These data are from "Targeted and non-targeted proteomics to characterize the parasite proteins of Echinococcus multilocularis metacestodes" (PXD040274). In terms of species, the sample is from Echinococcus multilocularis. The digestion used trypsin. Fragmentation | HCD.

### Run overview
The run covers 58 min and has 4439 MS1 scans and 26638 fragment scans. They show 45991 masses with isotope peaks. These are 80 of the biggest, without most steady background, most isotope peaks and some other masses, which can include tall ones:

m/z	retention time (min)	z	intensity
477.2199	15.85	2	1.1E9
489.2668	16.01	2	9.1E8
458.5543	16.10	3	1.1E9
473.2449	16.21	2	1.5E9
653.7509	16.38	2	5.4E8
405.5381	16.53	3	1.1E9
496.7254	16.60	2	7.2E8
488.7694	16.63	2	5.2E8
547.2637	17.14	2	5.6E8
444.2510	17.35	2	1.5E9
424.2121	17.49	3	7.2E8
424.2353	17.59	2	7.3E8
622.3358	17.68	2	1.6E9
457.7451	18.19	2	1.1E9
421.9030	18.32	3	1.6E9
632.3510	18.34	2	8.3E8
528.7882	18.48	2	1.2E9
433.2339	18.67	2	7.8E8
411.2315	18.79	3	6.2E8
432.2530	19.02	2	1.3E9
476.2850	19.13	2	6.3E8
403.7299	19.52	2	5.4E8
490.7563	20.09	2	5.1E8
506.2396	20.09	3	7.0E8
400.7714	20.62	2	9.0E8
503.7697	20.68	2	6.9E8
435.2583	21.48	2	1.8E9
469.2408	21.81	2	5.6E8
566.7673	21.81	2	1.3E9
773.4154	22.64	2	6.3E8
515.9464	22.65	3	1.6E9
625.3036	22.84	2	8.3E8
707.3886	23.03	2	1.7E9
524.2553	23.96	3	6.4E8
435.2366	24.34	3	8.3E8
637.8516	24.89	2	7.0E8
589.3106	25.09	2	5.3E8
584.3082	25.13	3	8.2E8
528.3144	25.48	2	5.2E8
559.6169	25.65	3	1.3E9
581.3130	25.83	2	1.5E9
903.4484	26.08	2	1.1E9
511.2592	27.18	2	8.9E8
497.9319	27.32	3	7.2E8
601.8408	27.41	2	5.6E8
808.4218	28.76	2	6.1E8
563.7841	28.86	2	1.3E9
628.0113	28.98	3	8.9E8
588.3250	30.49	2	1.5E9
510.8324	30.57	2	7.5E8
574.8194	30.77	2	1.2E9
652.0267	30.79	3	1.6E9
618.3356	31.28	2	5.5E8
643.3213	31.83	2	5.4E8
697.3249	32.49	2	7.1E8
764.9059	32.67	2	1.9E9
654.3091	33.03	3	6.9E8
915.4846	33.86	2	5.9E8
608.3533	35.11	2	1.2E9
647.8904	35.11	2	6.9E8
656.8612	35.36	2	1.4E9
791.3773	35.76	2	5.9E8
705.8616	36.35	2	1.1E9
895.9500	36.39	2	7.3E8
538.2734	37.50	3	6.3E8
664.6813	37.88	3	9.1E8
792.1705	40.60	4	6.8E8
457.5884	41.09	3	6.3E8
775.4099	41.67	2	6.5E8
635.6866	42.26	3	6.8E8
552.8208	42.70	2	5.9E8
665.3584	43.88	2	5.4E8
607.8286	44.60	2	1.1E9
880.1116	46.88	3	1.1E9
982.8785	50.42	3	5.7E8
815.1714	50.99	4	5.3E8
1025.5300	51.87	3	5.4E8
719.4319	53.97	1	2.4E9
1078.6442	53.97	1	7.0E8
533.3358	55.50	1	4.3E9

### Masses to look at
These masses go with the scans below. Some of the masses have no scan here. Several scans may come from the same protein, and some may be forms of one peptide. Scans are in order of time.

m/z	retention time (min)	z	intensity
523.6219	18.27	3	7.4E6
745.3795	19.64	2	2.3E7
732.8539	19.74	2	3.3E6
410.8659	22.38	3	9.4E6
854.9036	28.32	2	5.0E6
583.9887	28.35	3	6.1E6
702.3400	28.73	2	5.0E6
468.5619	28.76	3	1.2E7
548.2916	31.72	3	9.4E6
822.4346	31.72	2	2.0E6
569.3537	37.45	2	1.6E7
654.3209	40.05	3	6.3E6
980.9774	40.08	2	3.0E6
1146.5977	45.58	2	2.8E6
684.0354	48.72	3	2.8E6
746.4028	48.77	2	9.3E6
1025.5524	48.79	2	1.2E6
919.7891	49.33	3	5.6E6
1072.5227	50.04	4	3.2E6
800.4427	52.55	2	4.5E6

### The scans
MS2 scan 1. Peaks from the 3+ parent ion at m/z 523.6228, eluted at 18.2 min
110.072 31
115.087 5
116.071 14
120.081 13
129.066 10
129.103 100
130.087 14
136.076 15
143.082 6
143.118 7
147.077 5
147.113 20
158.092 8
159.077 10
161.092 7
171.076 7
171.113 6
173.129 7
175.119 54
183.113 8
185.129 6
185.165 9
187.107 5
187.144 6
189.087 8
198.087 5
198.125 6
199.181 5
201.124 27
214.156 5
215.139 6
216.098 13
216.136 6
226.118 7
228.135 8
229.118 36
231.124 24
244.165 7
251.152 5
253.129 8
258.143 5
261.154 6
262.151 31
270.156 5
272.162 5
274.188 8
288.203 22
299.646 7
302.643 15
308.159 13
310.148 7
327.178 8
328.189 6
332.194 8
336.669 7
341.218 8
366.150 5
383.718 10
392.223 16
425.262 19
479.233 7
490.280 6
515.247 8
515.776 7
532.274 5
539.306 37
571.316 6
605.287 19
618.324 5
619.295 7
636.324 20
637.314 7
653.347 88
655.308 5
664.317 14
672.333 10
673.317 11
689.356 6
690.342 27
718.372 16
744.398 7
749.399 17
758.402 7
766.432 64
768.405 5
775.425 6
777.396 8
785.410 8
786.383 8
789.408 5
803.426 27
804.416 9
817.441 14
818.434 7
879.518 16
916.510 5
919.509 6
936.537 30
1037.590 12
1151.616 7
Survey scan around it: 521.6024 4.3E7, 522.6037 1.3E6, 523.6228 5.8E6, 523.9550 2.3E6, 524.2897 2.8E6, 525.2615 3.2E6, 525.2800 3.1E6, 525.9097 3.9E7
Fragment ions: {"110.072": "immonium H", "143.118": "int. GL-CO", "158.092": "y1-NH3+", "159.077": "int. TG", "161.092": "int. ST-CO", "171.076": "int. ST-H2O", "171.113": "int. GL", "175.119": "y1+", "189.087": "int. ST", "198.087": "int. TN-H2O", "198.125": "b2-H2O+", "216.098": "int. TN", "216.136": "b2+", "228.135": "int. LN", "251.152": "int. HL", "270.156": "y4++", "272.162": "int. TGL", "288.203": "y2+", "308.159": "b6-H2O++", "327.178": "y5++", "336.669": "b7-H2O++", "341.218": "int. LLN", "366.150": "int. NNH", "383.718": "y6++", "425.262": "y3+", "479.233": "int. LNNH", "515.247": "b5-NH3+", "515.776": "b10++", "532.274": "b5+", "539.306": "y4+", "618.324": "y11-NH3++", "636.324": "y5-NH3+", "653.347": "y5+", "672.333": "b7-H2O+", "673.317": "b7-NH3+", "689.356": "b13-NH3++", "690.342": "b7+", "749.399": "y6-NH3+", "766.432": "y6+", "785.410": "b8-H2O+", "803.426": "b8+", "879.518": "y7+", "916.510": "b9+", "919.509": "y8-NH3+", "936.537": "y8+", "1037.590": "y9+", "1151.616": "y10+"}
Best hit: KSTTNTGLLNNHLR
Posterior probability: 99%
Protein: Pleckstrin homology domain-containing family A member 8 (EmuJ_000294450, A0A068XXC2)

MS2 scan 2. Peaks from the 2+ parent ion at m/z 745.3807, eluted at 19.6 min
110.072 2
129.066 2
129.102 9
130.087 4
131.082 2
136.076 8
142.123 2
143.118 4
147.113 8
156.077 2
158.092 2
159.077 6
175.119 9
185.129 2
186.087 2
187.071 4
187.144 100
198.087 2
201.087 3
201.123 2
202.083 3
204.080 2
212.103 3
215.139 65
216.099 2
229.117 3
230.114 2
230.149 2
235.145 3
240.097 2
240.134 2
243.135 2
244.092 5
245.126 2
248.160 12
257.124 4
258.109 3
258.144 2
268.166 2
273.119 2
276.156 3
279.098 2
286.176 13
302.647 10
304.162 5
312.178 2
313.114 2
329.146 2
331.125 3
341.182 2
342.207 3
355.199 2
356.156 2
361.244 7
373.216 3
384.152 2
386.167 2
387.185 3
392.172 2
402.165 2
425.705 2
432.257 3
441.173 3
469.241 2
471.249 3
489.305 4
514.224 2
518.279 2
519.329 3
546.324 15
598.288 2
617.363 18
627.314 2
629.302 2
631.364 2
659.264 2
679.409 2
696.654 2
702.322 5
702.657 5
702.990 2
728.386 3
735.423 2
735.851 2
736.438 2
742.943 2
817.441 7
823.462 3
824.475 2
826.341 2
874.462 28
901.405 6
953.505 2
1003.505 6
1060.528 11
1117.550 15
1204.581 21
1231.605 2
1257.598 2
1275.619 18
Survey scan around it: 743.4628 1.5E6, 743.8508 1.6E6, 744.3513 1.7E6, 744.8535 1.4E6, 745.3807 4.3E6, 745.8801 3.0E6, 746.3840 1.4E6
Fragment ions: {"129.066": "int. GA", "129.102": "y1-H2O+", "130.087": "y1-NH3+", "131.082": "int. AS-CO", "147.113": "y1+", "158.092": "int. GQ-CO", "159.077": "int. AS", "185.129": "int. LA", "186.087": "int. GQ", "187.071": "int. GE", "187.144": "a2+", "198.087": "int. ASG-H2O", "201.087": "int. AE", "202.083": "int. SGG", "215.139": "b2+", "216.099": "int. ASG", "230.149": "y2-H2O+", "240.097": "int. EGA-H2O", "244.092": "int. GGE", "248.160": "y2+", "257.124": "int. AGQ", "258.109": "int. EGA", "268.166": "b3-H2O+", "273.119": "int. ASGG", "286.176": "b3+", "329.146": "int. GAEA", "331.125": "int. SGGE", "355.199": "b4-H2O+", "361.244": "y3+", "386.167": "int. EAGQ", "469.241": "b6-H2O+", "489.305": "y4+", "546.324": "y5+", "598.288": "b7-H2O+", "617.363": "y6+", "629.302": "y14-H2O++", "817.441": "y8+", "874.462": "y9+", "1003.505": "y10+", "1060.528": "y11+", "1117.550": "y12+", "1204.581": "y13+", "1257.598": "y14-H2O+", "1275.619": "y14+"}
Best hit: TLASGGEGAEAGQITK
Posterior probability: 99%
Protein: Pleckstrin homology domain-containing family A member 8 (EmuJ_000294450, A0A068XXC2)

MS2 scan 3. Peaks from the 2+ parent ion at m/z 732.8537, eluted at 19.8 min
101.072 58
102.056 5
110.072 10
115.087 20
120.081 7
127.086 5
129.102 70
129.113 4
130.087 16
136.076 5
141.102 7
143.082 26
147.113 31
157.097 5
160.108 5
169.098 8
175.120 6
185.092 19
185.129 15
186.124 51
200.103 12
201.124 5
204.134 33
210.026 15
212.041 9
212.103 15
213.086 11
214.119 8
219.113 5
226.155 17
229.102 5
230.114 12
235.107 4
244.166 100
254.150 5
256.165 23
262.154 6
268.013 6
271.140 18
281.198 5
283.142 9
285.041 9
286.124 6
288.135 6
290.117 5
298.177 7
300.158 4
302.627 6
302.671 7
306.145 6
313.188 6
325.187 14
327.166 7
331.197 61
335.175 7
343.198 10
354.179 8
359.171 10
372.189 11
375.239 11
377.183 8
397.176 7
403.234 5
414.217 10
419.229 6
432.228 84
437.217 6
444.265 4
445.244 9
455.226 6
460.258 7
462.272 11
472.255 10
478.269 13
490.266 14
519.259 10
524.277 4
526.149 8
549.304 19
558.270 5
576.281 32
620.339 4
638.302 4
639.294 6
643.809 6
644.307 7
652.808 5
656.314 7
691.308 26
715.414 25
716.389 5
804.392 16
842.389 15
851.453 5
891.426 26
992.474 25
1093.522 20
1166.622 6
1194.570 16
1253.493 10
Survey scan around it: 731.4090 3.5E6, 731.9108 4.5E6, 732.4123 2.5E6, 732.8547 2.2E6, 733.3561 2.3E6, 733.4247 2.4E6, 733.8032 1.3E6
Fragment ions: {"101.072": "immonium Q", "115.087": "a2+", "129.102": "y1-H2O+", "130.087": "y1-NH3+", "143.082": "b2+", "147.113": "y1+", "186.124": "y2-H2O+", "204.134": "y2+", "271.140": "b3+", "286.124": "int. PMG", "335.175": "y3+", "354.179": "b4-H2O+", "372.189": "b4+", "414.217": "y4-H2O+", "432.228": "y4+", "455.226": "b5-H2O+", "519.259": "y5+", "558.270": "y6-H2O+", "576.281": "y6+", "652.808": "y13-H2O++", "691.308": "y7+", "804.392": "y8+", "891.426": "y9+", "992.474": "y10+", "1093.522": "y11+", "1194.570": "y12+"}
Best hit: AAQTTTSIDGSPMGK
Posterior probability: 99%
Protein: Pleckstrin homology domain-containing family A member 8 (EmuJ_000294450, A0A068XXC2)

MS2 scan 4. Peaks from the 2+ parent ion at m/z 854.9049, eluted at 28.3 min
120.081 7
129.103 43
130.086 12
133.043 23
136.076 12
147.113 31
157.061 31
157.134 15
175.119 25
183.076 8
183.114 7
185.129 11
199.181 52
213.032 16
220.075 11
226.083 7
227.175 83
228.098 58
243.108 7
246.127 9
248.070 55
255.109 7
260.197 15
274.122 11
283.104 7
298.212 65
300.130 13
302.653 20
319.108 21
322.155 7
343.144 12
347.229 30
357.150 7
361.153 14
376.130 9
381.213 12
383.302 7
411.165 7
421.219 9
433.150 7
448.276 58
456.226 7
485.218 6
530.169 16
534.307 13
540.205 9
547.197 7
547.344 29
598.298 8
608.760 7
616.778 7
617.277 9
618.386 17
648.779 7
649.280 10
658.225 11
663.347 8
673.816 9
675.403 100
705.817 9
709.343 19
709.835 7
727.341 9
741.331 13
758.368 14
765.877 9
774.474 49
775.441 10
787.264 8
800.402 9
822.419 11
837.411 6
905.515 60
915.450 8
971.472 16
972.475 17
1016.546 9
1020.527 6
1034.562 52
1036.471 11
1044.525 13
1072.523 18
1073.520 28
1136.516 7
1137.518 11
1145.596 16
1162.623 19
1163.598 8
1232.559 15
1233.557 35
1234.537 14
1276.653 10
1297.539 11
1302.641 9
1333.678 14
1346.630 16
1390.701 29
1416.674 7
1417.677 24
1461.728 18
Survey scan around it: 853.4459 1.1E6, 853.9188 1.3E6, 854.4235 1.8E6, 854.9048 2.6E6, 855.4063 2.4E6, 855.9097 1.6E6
Fragment ions: {"129.103": "y1-H2O+", "130.086": "y1-NH3+", "133.043": "immonium C(cam)", "147.113": "y1+", "220.075": "a2+", "248.070": "b2+", "260.197": "y2+", "300.130": "int. GNQ", "319.108": "b3+", "347.229": "y3+", "357.150": "int. GGNQ", "376.130": "b4+", "433.150": "b5+", "448.276": "y4+", "530.169": "b6-NH3+", "547.197": "b6+", "547.344": "y5+", "618.386": "y6+", "658.225": "b7-NH3+", "675.403": "y7+", "774.474": "y8+", "787.264": "b8-NH3+", "905.515": "y9+", "1016.546": "y10-H2O+", "1034.562": "y10+", "1145.596": "y11-NH3+", "1162.623": "y11+", "1276.653": "y12+", "1333.678": "y13+", "1390.701": "y14+", "1461.728": "y15+"}
Best hit: SC[+57.0215]AGGNQEMVGAVTSLK
Posterior probability: 99%
Protein: Pleckstrin homology domain-containing family A member 8 (EmuJ_000294450, A0A068XXC2)

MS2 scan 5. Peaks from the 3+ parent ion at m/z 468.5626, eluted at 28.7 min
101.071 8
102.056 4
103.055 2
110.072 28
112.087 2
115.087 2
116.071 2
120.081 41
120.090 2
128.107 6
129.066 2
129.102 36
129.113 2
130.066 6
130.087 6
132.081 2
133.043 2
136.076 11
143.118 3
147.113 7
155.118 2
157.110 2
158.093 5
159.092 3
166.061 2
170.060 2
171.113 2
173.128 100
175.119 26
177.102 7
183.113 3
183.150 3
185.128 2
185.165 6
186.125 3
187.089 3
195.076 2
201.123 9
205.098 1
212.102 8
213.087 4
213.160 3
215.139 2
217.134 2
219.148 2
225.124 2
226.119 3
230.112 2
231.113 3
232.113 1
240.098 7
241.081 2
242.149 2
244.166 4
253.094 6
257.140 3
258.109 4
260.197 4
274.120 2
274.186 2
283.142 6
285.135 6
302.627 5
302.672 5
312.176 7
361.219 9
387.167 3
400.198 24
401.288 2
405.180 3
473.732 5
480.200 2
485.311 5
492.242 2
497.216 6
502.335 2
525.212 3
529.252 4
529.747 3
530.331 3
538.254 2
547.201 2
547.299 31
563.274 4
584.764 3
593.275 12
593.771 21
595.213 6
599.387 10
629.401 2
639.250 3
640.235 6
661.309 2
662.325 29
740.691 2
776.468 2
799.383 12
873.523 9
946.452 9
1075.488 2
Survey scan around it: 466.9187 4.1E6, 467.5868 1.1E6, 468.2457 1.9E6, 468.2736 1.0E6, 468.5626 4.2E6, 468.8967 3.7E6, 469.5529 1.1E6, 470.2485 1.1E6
Fragment ions: {"101.071": "immonium Q", "102.056": "immonium E", "110.072": "immonium H", "112.087": "immonium R-NH3", "120.081": "immonium F", "129.113": "immonium R", "157.110": "y1-H2O+", "158.093": "y1-NH3+", "159.092": "immonium W", "173.128": "a2+", "175.119": "y1+", "183.113": "b2-H2O+", "201.123": "b2+", "230.112": "int. QE-CO", "240.098": "int. QE-H2O", "242.149": "int. LQ", "253.094": "int. HD", "257.140": "int. FH-CO", "258.109": "int. QE", "274.120": "int. WS", "274.186": "y2+", "285.135": "int. FH", "361.219": "y3+", "400.198": "y6++", "473.732": "y7++", "529.252": "y8-H2O++", "538.254": "y8++", "547.299": "y4+", "593.275": "y9-H2O++", "593.771": "y9-NH3++", "662.325": "y5+", "799.383": "y6+", "946.452": "y7+", "1075.488": "y8+"}
Best hit: SLQEFHDWSVR
Posterior probability: 99%
Protein: Pleckstrin homology domain-containing family A member 8 (EmuJ_000294450, A0A068XXC2)

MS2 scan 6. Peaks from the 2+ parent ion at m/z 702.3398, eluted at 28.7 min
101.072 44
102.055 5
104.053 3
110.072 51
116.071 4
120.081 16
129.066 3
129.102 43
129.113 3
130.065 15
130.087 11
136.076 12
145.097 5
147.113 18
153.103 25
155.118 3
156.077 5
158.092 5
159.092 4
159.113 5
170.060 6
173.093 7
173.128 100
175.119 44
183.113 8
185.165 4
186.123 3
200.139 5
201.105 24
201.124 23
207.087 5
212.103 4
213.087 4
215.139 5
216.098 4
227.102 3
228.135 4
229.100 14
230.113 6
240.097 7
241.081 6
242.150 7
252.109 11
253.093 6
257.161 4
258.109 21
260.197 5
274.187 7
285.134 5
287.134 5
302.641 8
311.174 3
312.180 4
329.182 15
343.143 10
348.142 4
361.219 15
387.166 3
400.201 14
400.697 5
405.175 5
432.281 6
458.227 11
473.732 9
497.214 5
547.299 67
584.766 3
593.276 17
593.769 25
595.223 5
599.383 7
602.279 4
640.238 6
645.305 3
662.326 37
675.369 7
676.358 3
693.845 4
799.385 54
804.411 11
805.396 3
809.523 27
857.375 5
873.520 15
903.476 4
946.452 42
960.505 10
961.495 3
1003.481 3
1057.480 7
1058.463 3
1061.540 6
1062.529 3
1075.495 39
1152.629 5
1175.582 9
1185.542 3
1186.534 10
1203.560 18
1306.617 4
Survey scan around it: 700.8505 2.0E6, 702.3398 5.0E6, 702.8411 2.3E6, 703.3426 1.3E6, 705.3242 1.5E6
The same neutral mass as scan 5, at another charge and at about the same time. The peaks in common include that scan's y3+, y4+, y5+, y6+, y6++, y7+, y7++ and y8+.
Fragment ions: {"101.072": "immonium Q", "102.055": "immonium E", "110.072": "immonium H", "120.081": "immonium F", "129.113": "immonium R", "158.092": "y1-NH3+", "159.092": "immonium W", "173.128": "a2+", "175.119": "y1+", "183.113": "b2-H2O+", "201.124": "b2+", "230.113": "int. QE-CO", "240.097": "int. QE-H2O", "242.150": "int. LQ", "253.093": "int. HD", "257.161": "y2-NH3+", "258.109": "int. QE", "274.187": "y2+", "285.134": "int. FH", "311.174": "b3-H2O+", "329.182": "b3+", "361.219": "y3+", "387.166": "int. QEF-H2O", "400.201": "y6++", "405.175": "int. QEF", "458.227": "b4+", "473.732": "y7++", "547.299": "y4+", "593.276": "y9-H2O++", "593.769": "y9-NH3++", "602.279": "y9++", "645.305": "y5-NH3+", "662.326": "y5+", "799.385": "y6+", "857.375": "b7+", "946.452": "y7+", "1057.480": "y8-H2O+", "1058.463": "y8-NH3+", "1075.495": "y8+", "1185.542": "y9-H2O+", "1186.534": "y9-NH3+", "1203.560": "y9+"}
Best hit: SLQEFHDWSVR
Posterior probability: 99%
Protein: Pleckstrin homology domain-containing family A member 8 (EmuJ_000294450, A0A068XXC2)

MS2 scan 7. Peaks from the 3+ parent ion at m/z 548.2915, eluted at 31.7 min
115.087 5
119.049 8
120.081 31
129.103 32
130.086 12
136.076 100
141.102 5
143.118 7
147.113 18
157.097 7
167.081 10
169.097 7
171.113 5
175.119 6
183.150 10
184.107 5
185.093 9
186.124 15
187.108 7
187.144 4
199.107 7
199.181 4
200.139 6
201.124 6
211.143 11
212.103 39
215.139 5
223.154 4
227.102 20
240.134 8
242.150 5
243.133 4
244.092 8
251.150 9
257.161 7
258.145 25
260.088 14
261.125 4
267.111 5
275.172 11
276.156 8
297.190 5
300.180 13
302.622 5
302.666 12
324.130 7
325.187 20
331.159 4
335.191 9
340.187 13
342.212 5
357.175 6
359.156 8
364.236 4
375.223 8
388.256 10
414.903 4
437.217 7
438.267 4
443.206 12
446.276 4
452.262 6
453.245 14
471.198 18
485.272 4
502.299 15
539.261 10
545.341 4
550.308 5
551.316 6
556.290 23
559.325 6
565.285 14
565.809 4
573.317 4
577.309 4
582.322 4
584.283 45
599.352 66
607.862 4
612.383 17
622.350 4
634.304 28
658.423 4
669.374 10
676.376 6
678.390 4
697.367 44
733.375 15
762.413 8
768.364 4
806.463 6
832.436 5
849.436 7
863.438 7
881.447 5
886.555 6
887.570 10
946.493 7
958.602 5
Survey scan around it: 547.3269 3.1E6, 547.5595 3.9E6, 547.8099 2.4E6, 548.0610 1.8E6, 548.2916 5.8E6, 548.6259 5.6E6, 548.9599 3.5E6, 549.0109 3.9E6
Fragment ions: {"120.081": "immonium F", "129.103": "y1-H2O+", "130.086": "y1-NH3+", "136.076": "immonium Y", "147.113": "y1+", "157.097": "int. PS-CO", "167.081": "int. PS-H2O", "183.150": "int. IP-CO", "184.107": "int. PN-CO", "185.093": "int. PS", "211.143": "int. IP", "212.103": "int. PN", "223.154": "int. HL-CO", "242.150": "int. IQ", "251.150": "int. HL", "257.161": "y2-H2O+", "258.145": "y2-NH3+", "261.125": "int. YP", "267.111": "int. EH", "275.172": "y2+", "300.180": "y5++", "324.130": "int. GEH", "325.187": "int. PNI", "364.236": "int. HLI", "388.256": "y3+", "437.217": "int. GEHL", "443.206": "a4+", "453.245": "int. PNIQ", "471.198": "b4+", "485.272": "y4-NH3+", "502.299": "y4+", "556.290": "a5+", "582.322": "y5-NH3+", "584.283": "b5+", "599.352": "y5+", "669.374": "a6+", "697.367": "b6+", "762.413": "y6+", "863.438": "b8-H2O+", "881.447": "b8+", "946.493": "y8+"}
Best hit: FGEHLIPSYPNIQK
Posterior probability: 99%
Protein: Cullin associated NEDD8 dissociated protein 1 (EmuJ_000360900, A0A068XWA3)
Probable second peptide in the scan: GHRVDKIPELPLVVSGDVEK (4+), giving y2+ 276.156, y3+ 375.223, b5+ 565.285, y6+ 634.304, y7+ 733.375, b7+ 806.463, y8+ 832.436

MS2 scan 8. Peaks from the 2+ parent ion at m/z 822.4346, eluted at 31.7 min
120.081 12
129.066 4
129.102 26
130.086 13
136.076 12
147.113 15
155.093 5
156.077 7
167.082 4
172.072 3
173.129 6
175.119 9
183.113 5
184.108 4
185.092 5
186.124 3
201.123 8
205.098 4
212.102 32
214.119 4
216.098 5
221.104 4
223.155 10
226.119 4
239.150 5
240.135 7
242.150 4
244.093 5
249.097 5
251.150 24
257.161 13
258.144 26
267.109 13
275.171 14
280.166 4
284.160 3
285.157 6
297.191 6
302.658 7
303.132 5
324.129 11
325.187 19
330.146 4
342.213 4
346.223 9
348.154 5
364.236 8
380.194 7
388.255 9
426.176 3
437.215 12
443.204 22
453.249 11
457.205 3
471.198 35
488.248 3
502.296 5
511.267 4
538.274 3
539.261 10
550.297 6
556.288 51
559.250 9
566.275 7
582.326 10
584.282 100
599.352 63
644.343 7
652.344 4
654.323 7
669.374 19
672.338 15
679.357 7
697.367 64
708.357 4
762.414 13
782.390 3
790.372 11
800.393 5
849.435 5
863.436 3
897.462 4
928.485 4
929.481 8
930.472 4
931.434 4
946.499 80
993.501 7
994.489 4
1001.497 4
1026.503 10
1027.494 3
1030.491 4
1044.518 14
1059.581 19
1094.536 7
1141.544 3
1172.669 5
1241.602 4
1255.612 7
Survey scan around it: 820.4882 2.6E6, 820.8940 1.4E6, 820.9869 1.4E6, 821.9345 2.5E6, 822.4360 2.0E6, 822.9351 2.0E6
Fragment ions: {"120.081": "immonium F", "129.102": "y1-H2O+", "130.086": "y1-NH3+", "136.076": "immonium Y", "147.113": "y1+", "167.082": "int. PS-H2O", "184.108": "int. PN-CO", "185.092": "int. PS", "205.098": "b2+", "212.102": "int. PN", "223.155": "int. HL-CO", "242.150": "int. IQ", "249.097": "int. EH-H2O", "251.150": "int. HL", "257.161": "y2-H2O+", "258.144": "y2-NH3+", "267.109": "int. EH", "275.171": "y2+", "324.129": "int. GEH", "325.187": "int. PNI", "330.146": "int. PSY-H2O", "348.154": "int. PSY", "364.236": "int. HLI", "380.194": "int. EHL", "388.255": "y3+", "437.215": "int. GEHL", "443.204": "a4+", "453.249": "int. PNIQ", "471.198": "b4+", "488.248": "int. YPNI", "502.296": "y4+", "556.288": "a5+", "559.250": "int. PSYPN", "566.275": "b5-H2O+", "582.326": "y5-NH3+", "584.282": "b5+", "599.352": "y5+", "669.374": "a6+", "672.338": "int. PSYPNI", "679.357": "b6-H2O+", "697.367": "b6+", "762.414": "y6+", "863.436": "b8-H2O+", "928.485": "y8-H2O+", "929.481": "y8-NH3+", "946.499": "y8+", "1026.503": "b9-H2O+", "1044.518": "b9+", "1059.581": "y9+", "1172.669": "y10+", "1255.612": "b11+"}
Best hit: FGEHLIPSYPNIQK via the M+1 peak
Posterior probability: 99%
Protein: Cullin associated NEDD8 dissociated protein 1 (EmuJ_000360900, A0A068XWA3)

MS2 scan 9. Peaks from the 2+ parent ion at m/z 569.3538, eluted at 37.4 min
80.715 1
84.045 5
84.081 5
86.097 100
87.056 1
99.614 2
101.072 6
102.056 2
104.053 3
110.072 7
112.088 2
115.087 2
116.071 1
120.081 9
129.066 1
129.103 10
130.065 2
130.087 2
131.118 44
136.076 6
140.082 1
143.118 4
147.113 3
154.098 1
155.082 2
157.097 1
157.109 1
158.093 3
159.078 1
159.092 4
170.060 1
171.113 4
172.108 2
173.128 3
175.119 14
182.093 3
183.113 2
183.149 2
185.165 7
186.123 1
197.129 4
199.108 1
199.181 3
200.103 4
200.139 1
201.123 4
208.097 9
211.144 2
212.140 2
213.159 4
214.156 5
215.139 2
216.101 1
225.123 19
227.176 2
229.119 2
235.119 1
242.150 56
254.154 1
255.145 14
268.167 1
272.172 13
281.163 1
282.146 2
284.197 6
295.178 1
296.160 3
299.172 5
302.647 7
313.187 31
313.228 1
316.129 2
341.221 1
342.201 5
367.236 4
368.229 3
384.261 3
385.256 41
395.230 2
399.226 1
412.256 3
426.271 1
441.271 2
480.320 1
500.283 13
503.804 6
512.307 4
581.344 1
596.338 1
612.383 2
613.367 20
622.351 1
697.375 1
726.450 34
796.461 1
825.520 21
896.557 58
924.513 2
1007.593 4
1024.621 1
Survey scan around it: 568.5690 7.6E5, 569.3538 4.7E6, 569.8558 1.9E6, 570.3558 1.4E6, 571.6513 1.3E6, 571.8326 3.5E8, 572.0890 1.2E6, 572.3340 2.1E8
Fragment ions: {"84.045": "immonium Q-NH3", "86.097": "immonium L/I", "101.072": "immonium Q", "112.088": "immonium R-NH3", "143.118": "int. AV-CO", "157.109": "y1-H2O+", "158.093": "y1-NH3+", "171.113": "int. AV", "172.108": "int. QA-CO", "175.119": "y1+", "183.149": "int. LP-CO", "185.165": "int. VL-CO", "199.181": "int. LL-CO", "200.103": "int. QA", "201.123": "int. LD-CO", "211.144": "int. LP", "213.159": "int. VL", "214.156": "a2+", "225.123": "b2-NH3+", "227.176": "int. LL", "229.119": "int. LD", "242.150": "b2+", "255.145": "y2-NH3+", "272.172": "y2+", "284.197": "int. AVL", "295.178": "b3-H2O+", "296.160": "b3-NH3+", "299.172": "int. QAV", "313.187": "b3+", "342.201": "int. LLD", "368.229": "y3-NH3+", "384.261": "a4+", "385.256": "y3+", "395.230": "b4-NH3+", "412.256": "b4+", "441.271": "int. VLLD", "500.283": "y4+", "503.804": "y9-H2O++", "596.338": "y5-NH3+", "613.367": "y5+", "726.450": "y6+", "825.520": "y7+", "896.557": "y8+", "1007.593": "y9-NH3+", "1024.621": "y9+"}
Best hit: LQAVLLDLPR
Posterior probability: 99%
Protein: Pleckstrin homology domain-containing family A member 8 (EmuJ_000294450, A0A068XXC2)

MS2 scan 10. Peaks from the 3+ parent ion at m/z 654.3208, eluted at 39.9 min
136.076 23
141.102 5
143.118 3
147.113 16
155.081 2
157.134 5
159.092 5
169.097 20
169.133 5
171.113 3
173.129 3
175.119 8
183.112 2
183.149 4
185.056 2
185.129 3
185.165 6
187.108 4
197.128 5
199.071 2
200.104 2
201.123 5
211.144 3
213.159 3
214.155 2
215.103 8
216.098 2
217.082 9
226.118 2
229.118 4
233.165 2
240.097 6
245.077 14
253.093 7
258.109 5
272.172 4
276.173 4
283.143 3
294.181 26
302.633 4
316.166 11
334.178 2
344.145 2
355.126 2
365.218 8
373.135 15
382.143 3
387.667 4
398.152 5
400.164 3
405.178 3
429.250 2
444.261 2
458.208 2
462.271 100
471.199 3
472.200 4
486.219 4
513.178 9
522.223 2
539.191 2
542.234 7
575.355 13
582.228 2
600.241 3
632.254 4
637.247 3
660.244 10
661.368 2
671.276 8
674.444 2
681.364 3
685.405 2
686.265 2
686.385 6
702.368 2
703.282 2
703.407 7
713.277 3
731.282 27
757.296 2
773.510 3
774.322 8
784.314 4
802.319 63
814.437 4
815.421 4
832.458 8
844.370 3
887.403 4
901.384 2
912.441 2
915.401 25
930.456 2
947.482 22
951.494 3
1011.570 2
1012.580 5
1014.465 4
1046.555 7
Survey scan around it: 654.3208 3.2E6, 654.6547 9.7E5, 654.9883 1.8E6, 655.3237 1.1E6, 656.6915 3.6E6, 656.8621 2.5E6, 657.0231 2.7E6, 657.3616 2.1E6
Fragment ions: {"141.102": "int. PA-CO", "147.113": "y1+", "157.134": "int. AI-CO", "169.097": "int. PA", "183.112": "y3++", "183.149": "int. IP-CO", "185.129": "int. AI", "185.165": "int. IV-CO", "187.108": "int. VD-CO", "211.144": "int. IP", "213.159": "int. IV", "215.103": "int. VD", "217.082": "int. DE-CO", "240.097": "int. EQ-H2O", "245.077": "int. DE", "253.093": "int. HD", "258.109": "int. EQ", "276.173": "y2-H2O+", "294.181": "y2+", "316.166": "int. PAF", "344.145": "int. VDE", "355.126": "int. DEQ-H2O", "365.218": "y3+", "373.135": "int. DEQ", "398.152": "b3+", "400.164": "int. HDF", "405.178": "int. DFAA", "429.250": "int. IPAF", "444.261": "y4-H2O+", "458.208": "b8++", "462.271": "y4+", "471.199": "int. HDFA", "486.219": "int. DEQI", "513.178": "b4+", "575.355": "y5+", "632.254": "a5+", "660.244": "b5+", "686.385": "y6-NH3+", "703.282": "a6+", "703.407": "y6+", "713.277": "b6-H2O+", "731.282": "b6+", "774.322": "a7+", "784.314": "b7-H2O+", "802.319": "b7+", "832.458": "y7+", "887.403": "a8+", "915.401": "b8+", "930.456": "y8-NH3+", "947.482": "y8+", "1014.465": "b9+", "1046.555": "y9+"}
Best hit: MEHDFAAIVDEQIPAFK
Posterior probability: 99%
Protein: 26S proteasome non ATPase regulatory subunit 12 (EmuJ_000421800, A0A068Y1P4)

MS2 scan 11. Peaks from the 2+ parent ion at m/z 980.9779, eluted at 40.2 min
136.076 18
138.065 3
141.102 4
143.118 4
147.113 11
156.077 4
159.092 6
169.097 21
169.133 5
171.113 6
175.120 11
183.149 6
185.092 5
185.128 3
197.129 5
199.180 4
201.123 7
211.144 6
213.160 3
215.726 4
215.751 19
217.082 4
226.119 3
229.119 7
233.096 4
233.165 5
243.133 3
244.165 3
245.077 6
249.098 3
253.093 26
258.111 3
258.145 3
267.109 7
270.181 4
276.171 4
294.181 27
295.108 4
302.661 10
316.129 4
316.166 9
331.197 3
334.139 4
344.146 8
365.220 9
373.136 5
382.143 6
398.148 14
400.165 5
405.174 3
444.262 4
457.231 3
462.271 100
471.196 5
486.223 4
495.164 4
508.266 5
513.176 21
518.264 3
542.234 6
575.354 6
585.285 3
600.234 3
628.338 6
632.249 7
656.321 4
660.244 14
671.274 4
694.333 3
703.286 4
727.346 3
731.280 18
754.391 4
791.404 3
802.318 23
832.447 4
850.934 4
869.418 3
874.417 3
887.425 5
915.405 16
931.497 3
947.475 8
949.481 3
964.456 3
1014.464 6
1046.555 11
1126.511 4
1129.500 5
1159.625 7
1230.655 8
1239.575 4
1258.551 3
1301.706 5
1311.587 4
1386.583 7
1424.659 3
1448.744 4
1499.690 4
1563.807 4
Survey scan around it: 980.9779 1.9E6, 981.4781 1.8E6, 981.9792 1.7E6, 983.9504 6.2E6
The same neutral mass as scan 10, at another charge and at about the same time. Shared peaks include scan 10's y1+, y2+, y3+, y4+, y5+, y7+, y8+ and y9+.
Fragment ions: {"141.102": "int. PA-CO", "147.113": "y1+", "169.097": "int. PA", "183.149": "int. IP-CO", "185.128": "int. AI", "211.144": "int. IP", "213.160": "int. IV", "217.082": "int. DE-CO", "233.096": "a2+", "245.077": "int. DE", "249.098": "int. EH-H2O", "253.093": "int. HD", "267.109": "int. EH", "276.171": "y2-H2O+", "294.181": "y2+", "316.166": "int. PAF", "334.139": "int. DFA", "344.146": "int. VDE", "365.220": "y3+", "373.136": "int. DEQ", "398.148": "b3+", "405.174": "int. DFAA", "444.262": "y4-H2O+", "457.231": "int. IVDE", "462.271": "y4+", "471.196": "int. HDFA", "486.223": "int. DEQI", "495.164": "b4-H2O+", "513.176": "b4+", "575.354": "y5+", "632.249": "a5+", "660.244": "b5+", "703.286": "a6+", "731.280": "b6+", "802.318": "b7+", "832.447": "y7+", "850.934": "y15++", "915.405": "b8+", "947.475": "y8+", "1014.464": "b9+", "1046.555": "y9+", "1129.500": "b10+", "1159.625": "y10+", "1230.655": "y11+", "1258.551": "b11+", "1301.706": "y12+", "1386.583": "b12+", "1499.690": "b13+", "1563.807": "y14+"}
Best hit: MEHDFAAIVDEQIPAFK
Posterior probability: 99%
Protein: 26S proteasome non ATPase regulatory subunit 12 (EmuJ_000421800, A0A068Y1P4)

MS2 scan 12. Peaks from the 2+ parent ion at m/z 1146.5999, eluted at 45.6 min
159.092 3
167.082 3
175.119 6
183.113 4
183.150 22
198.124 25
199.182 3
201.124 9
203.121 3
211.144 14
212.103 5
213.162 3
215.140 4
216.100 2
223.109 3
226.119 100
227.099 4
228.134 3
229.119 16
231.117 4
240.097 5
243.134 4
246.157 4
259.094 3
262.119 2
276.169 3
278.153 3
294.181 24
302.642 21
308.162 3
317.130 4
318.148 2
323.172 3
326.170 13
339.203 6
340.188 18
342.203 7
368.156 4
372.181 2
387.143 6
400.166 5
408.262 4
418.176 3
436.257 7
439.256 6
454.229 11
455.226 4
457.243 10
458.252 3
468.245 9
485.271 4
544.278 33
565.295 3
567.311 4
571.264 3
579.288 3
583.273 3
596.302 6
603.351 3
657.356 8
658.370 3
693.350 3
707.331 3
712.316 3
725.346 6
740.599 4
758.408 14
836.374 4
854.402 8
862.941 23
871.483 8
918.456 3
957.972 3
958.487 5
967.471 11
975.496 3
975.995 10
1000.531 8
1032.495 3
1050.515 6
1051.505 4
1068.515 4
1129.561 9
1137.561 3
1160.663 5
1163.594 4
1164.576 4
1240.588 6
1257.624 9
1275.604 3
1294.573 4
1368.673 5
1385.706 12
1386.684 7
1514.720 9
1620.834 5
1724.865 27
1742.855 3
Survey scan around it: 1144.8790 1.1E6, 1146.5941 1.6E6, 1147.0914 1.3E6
Fragment ions: {"201.124": "a2+", "229.119": "b2+", "276.169": "y2-H2O+", "294.181": "y2+", "323.172": "int. PQP", "326.170": "int. DIP", "339.203": "int. IPQ", "340.188": "int. PLE", "342.203": "b3+", "436.257": "int. IPQP", "439.256": "b4+", "454.229": "int. DIPQ", "457.243": "y3+", "468.245": "int. QPLE", "544.278": "y4+", "565.295": "y9++", "567.311": "b5+", "596.302": "int. PLEQQ", "657.356": "y5+", "693.350": "y11++", "725.346": "int. PLEQQE", "758.408": "y6+", "862.941": "y14++", "871.483": "y7+", "918.456": "y15-NH3++", "975.496": "y16++", "975.995": "y16++ isotope", "1000.531": "y8+", "1129.561": "y9+", "1137.561": "precursor-NH3++", "1240.588": "y10-NH3+", "1257.624": "y10+", "1368.673": "y11-NH3+", "1385.706": "y11+", "1514.720": "y12+", "1724.865": "y14+"}
Best hit: LDIPQPLEQQEELTISYFK via the M+1 peak
Posterior probability: 99%
Protein: Cullin associated NEDD8 dissociated protein 1 (EmuJ_000360900, A0A068XWA3)

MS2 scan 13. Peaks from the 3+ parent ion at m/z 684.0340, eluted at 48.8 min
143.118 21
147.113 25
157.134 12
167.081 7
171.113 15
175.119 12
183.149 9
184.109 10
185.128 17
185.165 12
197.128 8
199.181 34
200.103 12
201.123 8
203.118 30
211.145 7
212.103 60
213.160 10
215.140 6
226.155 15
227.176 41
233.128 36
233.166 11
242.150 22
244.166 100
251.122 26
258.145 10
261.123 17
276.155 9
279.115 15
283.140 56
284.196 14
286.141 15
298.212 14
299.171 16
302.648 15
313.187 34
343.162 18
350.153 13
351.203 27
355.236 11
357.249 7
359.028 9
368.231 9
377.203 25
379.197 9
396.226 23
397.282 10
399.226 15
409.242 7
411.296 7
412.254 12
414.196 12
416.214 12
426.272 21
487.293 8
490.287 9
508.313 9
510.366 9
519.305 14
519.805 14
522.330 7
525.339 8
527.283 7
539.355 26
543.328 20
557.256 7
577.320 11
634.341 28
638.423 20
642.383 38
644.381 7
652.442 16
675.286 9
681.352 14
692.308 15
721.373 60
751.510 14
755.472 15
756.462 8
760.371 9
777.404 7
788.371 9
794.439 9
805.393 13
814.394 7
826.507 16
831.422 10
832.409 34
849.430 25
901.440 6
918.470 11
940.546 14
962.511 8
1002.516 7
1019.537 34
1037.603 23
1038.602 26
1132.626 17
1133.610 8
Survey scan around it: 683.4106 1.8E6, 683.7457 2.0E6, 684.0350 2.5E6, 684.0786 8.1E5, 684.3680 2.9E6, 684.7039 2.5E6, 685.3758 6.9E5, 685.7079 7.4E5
Fragment ions: {"147.113": "y1+", "251.122": "a2+", "258.145": "y2-H2O+", "276.155": "y2+", "279.115": "b2+", "284.196": "int. IIG", "299.171": "int. ALN", "343.162": "int. LND", "350.153": "b3+", "377.203": "y3+", "397.282": "int. LIIG", "412.254": "int. IGIQ", "414.196": "int. ALND", "416.214": "y8-H2O++", "490.287": "y4+", "577.320": "y5+", "634.341": "y6+", "675.286": "b6-NH3+", "692.308": "b6+", "721.373": "y7+", "788.371": "b7-NH3+", "794.439": "y15++", "805.393": "b7+", "831.422": "y8-H2O+", "832.409": "y8-NH3+", "849.430": "y8+", "901.440": "b8-NH3+", "918.470": "b8+", "962.511": "y9+", "1002.516": "y10-NH3+", "1019.537": "y10+", "1132.626": "y11+"}
Best hit: FMALNDLIIGIQSGSLTEK
Posterior probability: 99%
Protein: Cullin associated NEDD8 dissociated protein 1 (EmuJ_000360900, A0A068XWA3)
Probable second peptide in the scan: LLIQALVPYPNAIVGEIPK (3+), giving b2+ 227.176, y2+ 244.166, y3+ 357.249, b5+ 539.355, y6+ 642.383, b6+ 652.442, b7+ 751.510, y8+ 826.507, y9+ 940.546, y10+ 1037.603

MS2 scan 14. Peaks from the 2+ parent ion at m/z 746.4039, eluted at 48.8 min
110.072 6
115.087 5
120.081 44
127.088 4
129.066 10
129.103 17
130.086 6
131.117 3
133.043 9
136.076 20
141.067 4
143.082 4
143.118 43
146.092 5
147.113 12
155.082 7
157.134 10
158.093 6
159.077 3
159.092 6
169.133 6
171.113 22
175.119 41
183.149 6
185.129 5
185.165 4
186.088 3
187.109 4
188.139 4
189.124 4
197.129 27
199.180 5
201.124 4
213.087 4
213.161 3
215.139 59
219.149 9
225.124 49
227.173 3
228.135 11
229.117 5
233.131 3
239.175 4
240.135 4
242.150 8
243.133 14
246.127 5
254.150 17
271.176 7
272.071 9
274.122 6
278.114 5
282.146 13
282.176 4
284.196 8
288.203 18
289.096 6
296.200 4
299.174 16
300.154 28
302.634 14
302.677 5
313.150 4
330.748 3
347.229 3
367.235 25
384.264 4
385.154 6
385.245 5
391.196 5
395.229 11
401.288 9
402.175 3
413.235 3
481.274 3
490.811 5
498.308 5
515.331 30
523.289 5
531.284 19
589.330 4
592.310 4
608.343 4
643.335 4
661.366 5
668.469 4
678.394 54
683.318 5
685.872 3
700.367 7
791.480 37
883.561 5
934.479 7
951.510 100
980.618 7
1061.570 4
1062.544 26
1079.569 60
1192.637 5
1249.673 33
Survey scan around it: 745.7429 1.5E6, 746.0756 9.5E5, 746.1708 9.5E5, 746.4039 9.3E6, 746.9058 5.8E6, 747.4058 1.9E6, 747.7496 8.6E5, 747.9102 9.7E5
Fragment ions: {"133.043": "immonium C(cam)", "136.076": "immonium Y", "143.118": "int. LG-CO", "158.093": "y1-NH3+", "171.113": "int. LG", "175.119": "y1+", "215.139": "a2+", "225.124": "b2-H2O+", "228.135": "int. NL", "242.150": "int. LQ", "243.133": "b2+", "246.127": "int. C[+57.0215]L-CO", "271.176": "y2-NH3+", "274.122": "int. C[+57.0215]L", "278.114": "int. YN", "282.146": "b3-H2O+", "284.196": "int. LGL", "288.203": "y2+", "289.096": "int. QC[+57.0215]", "299.174": "int. GLQ", "300.154": "b3+", "384.264": "y3-NH3+", "385.245": "a4+", "391.196": "int. LYN", "395.229": "b4-H2O+", "401.288": "y3+", "413.235": "b4+", "498.308": "y4-NH3+", "515.331": "y4+", "523.289": "b5-H2O+", "661.366": "y5-NH3+", "678.394": "y5+", "683.318": "b6-H2O+", "791.480": "y6+", "934.479": "y7-NH3+", "951.510": "y7+", "1062.544": "y8-NH3+", "1079.569": "y8+", "1192.637": "y9+", "1249.673": "y10+"}
Best hit: ELGLQC[+57.0215]LYNLLR
Posterior probability: 99%
Protein: Cullin associated NEDD8 dissociated protein 1 (EmuJ_000360900, A0A068XWA3)

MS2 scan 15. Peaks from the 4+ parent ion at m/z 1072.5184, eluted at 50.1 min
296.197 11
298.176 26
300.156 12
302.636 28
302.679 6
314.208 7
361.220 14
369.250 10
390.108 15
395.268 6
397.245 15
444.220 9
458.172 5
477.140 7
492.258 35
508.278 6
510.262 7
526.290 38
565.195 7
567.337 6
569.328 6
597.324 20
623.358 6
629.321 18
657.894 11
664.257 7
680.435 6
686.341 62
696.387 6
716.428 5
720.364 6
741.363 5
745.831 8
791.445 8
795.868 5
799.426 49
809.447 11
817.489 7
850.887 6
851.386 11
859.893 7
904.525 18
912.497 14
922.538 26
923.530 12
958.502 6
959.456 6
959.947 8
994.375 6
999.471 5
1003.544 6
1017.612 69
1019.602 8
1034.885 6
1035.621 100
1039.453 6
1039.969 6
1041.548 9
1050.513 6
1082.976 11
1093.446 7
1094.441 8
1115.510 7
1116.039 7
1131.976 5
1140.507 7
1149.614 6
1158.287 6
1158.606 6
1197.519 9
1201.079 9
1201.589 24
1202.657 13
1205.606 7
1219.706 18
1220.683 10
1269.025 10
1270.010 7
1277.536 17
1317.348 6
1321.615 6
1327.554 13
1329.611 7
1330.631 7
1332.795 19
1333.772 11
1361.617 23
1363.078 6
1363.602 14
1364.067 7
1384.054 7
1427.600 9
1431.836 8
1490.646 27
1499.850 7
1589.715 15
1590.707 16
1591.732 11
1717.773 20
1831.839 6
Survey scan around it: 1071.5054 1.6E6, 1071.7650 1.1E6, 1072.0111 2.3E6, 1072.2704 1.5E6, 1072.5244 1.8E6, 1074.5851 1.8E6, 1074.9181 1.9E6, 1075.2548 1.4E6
Fragment ions: {"296.197": "b3-H2O+", "298.176": "int. SIP", "300.156": "int. VEA", "314.208": "b3+", "361.220": "y3+", "395.268": "b4-H2O+", "397.245": "int. PSLV", "492.258": "y4+", "526.290": "int. PSLVE", "597.324": "int. PSLVEA", "629.321": "y5+", "657.894": "b13-H2O++", "680.435": "b7-H2O+", "686.341": "y6+", "716.428": "b14++", "745.831": "y12++", "799.426": "y7+", "817.489": "b8-H2O+", "850.887": "y14-NH3++", "851.386": "y14-NH3++ isotope", "904.525": "b9-H2O+", "912.497": "y8+", "922.538": "b9+", "959.456": "y16++", "1003.544": "b19++", "1017.612": "b10-H2O+", "1035.621": "b10+", "1039.453": "y17++", "1041.548": "y9+", "1082.976": "y18++", "1131.976": "y19-NH3++", "1140.507": "y19++", "1201.589": "y10+", "1219.706": "b12+", "1269.025": "y21-H2O++", "1327.554": "y22++", "1332.795": "b13+", "1361.617": "y11+", "1363.078": "y23++", "1427.600": "y24++", "1431.836": "b14+", "1490.646": "y12+", "1589.715": "y13+", "1590.707": "y13+ isotope", "1717.773": "y14+"}
Best hit: LLSVLATHSIPSLVEAVC[+57.0215]N[+0.9840]DSC[+57.0215]SIQVEC[+57.0215]C[+57.0215]EILGHMVSR via the M+2 peak
Posterior probability: 75%
Other possibilities: LLSVLATHSIPSLVEAVC[+57.0215]NDSC[+57.0215]SIQVEC[+57.0215]C[+57.0215]EILGHMVSR via the M+3 peak, probability 10%; anything else, probability 15%
Either deamidation, or the instrument picked a heavier isotope.
Protein: Cullin associated NEDD8 dissociated protein 1 (EmuJ_000360900, A0A068XWA3)

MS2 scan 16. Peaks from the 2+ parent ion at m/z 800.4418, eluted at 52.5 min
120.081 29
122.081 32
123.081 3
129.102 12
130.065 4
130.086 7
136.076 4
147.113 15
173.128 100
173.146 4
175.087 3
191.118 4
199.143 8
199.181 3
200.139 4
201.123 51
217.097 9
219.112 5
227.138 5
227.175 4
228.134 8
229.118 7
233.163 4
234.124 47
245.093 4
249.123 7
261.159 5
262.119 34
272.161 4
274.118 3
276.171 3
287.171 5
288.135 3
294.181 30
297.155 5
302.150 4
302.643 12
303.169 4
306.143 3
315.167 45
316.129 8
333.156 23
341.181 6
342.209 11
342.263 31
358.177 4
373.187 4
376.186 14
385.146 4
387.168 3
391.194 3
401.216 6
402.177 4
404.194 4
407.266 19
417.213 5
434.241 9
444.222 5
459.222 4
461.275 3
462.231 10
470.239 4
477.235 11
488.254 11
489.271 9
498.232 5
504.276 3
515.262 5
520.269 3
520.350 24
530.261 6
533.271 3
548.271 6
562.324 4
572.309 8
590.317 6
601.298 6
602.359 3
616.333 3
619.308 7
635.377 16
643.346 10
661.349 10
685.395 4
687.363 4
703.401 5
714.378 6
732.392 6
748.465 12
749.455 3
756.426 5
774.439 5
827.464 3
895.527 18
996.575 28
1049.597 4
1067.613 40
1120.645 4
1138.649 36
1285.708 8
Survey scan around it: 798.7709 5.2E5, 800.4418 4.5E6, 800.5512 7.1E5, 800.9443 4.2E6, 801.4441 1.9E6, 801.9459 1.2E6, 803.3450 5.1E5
Fragment ions: {"120.081": "immonium F", "129.102": "y1-H2O+", "130.086": "y1-NH3+", "147.113": "y1+", "173.128": "a2+", "191.118": "int. FA-CO", "199.181": "int. LL-CO", "200.139": "int. LN-CO", "201.123": "b2+", "219.112": "int. FA", "227.175": "int. LL", "228.134": "int. LN", "229.118": "int. LD", "233.163": "int. FL-CO", "234.124": "int. NF-CO", "249.123": "int. TF", "261.159": "int. FL", "262.119": "int. NF", "276.171": "y2-H2O+", "287.171": "a3+", "294.181": "y2+", "297.155": "b3-H2O+", "315.167": "b3+", "333.156": "int. NFA", "376.186": "int. FLD", "391.194": "int. FAAT", "404.194": "int. NFAA", "407.266": "y3+", "434.241": "a4+", "444.222": "b4-H2O+", "462.231": "b4+", "477.235": "int. TFLD", "489.271": "int. FLDL", "515.262": "b5-H2O+", "520.350": "y4+", "533.271": "b5+", "635.377": "y5+", "748.465": "y6+", "895.527": "y7+", "996.575": "y8+", "1049.597": "y9-H2O+", "1067.613": "y9+", "1120.645": "y10-H2O+", "1138.649": "y10+", "1285.708": "y11+"}
Best hit: SLNFAATFLDLLFK
Posterior probability: 99%
Protein: Pleckstrin homology domain-containing family A member 8 (EmuJ_000294450, A0A068XXC2)

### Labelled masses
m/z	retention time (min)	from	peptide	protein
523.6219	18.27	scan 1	KSTTNTGLLNNHLR	Pleckstrin homology domain-containing family A member 8 (A0A068XXC2)
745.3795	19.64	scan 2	TLASGGEGAEAGQITK	Pleckstrin homology domain-containing family A member 8 (A0A068XXC2)
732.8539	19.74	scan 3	AAQTTTSIDGSPMGK	Pleckstrin homology domain-containing family A member 8 (A0A068XXC2)
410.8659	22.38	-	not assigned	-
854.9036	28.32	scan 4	SC[+57.0215]AGGNQEMVGAVTSLK	Pleckstrin homology domain-containing family A member 8 (A0A068XXC2)
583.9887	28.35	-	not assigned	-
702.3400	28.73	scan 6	SLQEFHDWSVR	Pleckstrin homology domain-containing family A member 8 (A0A068XXC2)
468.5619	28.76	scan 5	SLQEFHDWSVR	Pleckstrin homology domain-containing family A member 8 (A0A068XXC2)
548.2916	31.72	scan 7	FGEHLIPSYPNIQK	Cullin associated NEDD8 dissociated protein 1 (A0A068XWA3)
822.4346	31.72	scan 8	FGEHLIPSYPNIQK via the M+1 peak	Cullin associated NEDD8 dissociated protein 1 (A0A068XWA3)
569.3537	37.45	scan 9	LQAVLLDLPR	Pleckstrin homology domain-containing family A member 8 (A0A068XXC2)
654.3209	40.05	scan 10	MEHDFAAIVDEQIPAFK	26S proteasome non ATPase regulatory subunit 12 (A0A068Y1P4)
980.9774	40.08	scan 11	MEHDFAAIVDEQIPAFK	26S proteasome non ATPase regulatory subunit 12 (A0A068Y1P4)
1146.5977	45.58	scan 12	LDIPQPLEQQEELTISYFK via the M+1 peak	Cullin associated NEDD8 dissociated protein 1 (A0A068XWA3)
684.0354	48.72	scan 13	FMALNDLIIGIQSGSLTEK	Cullin associated NEDD8 dissociated protein 1 (A0A068XWA3)
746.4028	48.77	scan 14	ELGLQC[+57.0215]LYNLLR	Cullin associated NEDD8 dissociated protein 1 (A0A068XWA3)
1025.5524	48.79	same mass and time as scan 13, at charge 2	FMALNDLIIGIQSGSLTEK	Cullin associated NEDD8 dissociated protein 1 (A0A068XWA3)
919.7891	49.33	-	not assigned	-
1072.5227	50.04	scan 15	LLSVLATHSIPSLVEAVC[+57.0215]N[+0.9840]DSC[+57.0215]SIQVEC[+57.0215]C[+57.0215]EILGHMVSR via the M+2 peak (uncertain)	Cullin associated NEDD8 dissociated protein 1 (A0A068XWA3)
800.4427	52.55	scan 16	SLNFAATFLDLLFK	Pleckstrin homology domain-containing family A member 8 (A0A068XXC2)

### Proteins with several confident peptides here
- Scans 1, 2, 3, 4, 5, 6, 9 and 16: 7 peptides of Pleckstrin homology domain-containing family A member 8 (EmuJ_000294450, A0A068XXC2). These scans cover residues 138-154, 179-193, 238-251, 347-362, 403-416, 443-453 and 469-478 of its 529 residues.
- Scans 7, 8, 12, 13, 14 and 15: 5 peptides of Cullin associated NEDD8 dissociated protein 1 (EmuJ_000360900, A0A068XWA3). These scans cover residues 10-28, 99-150, 205-223 and 286-297 of its 1390 residues.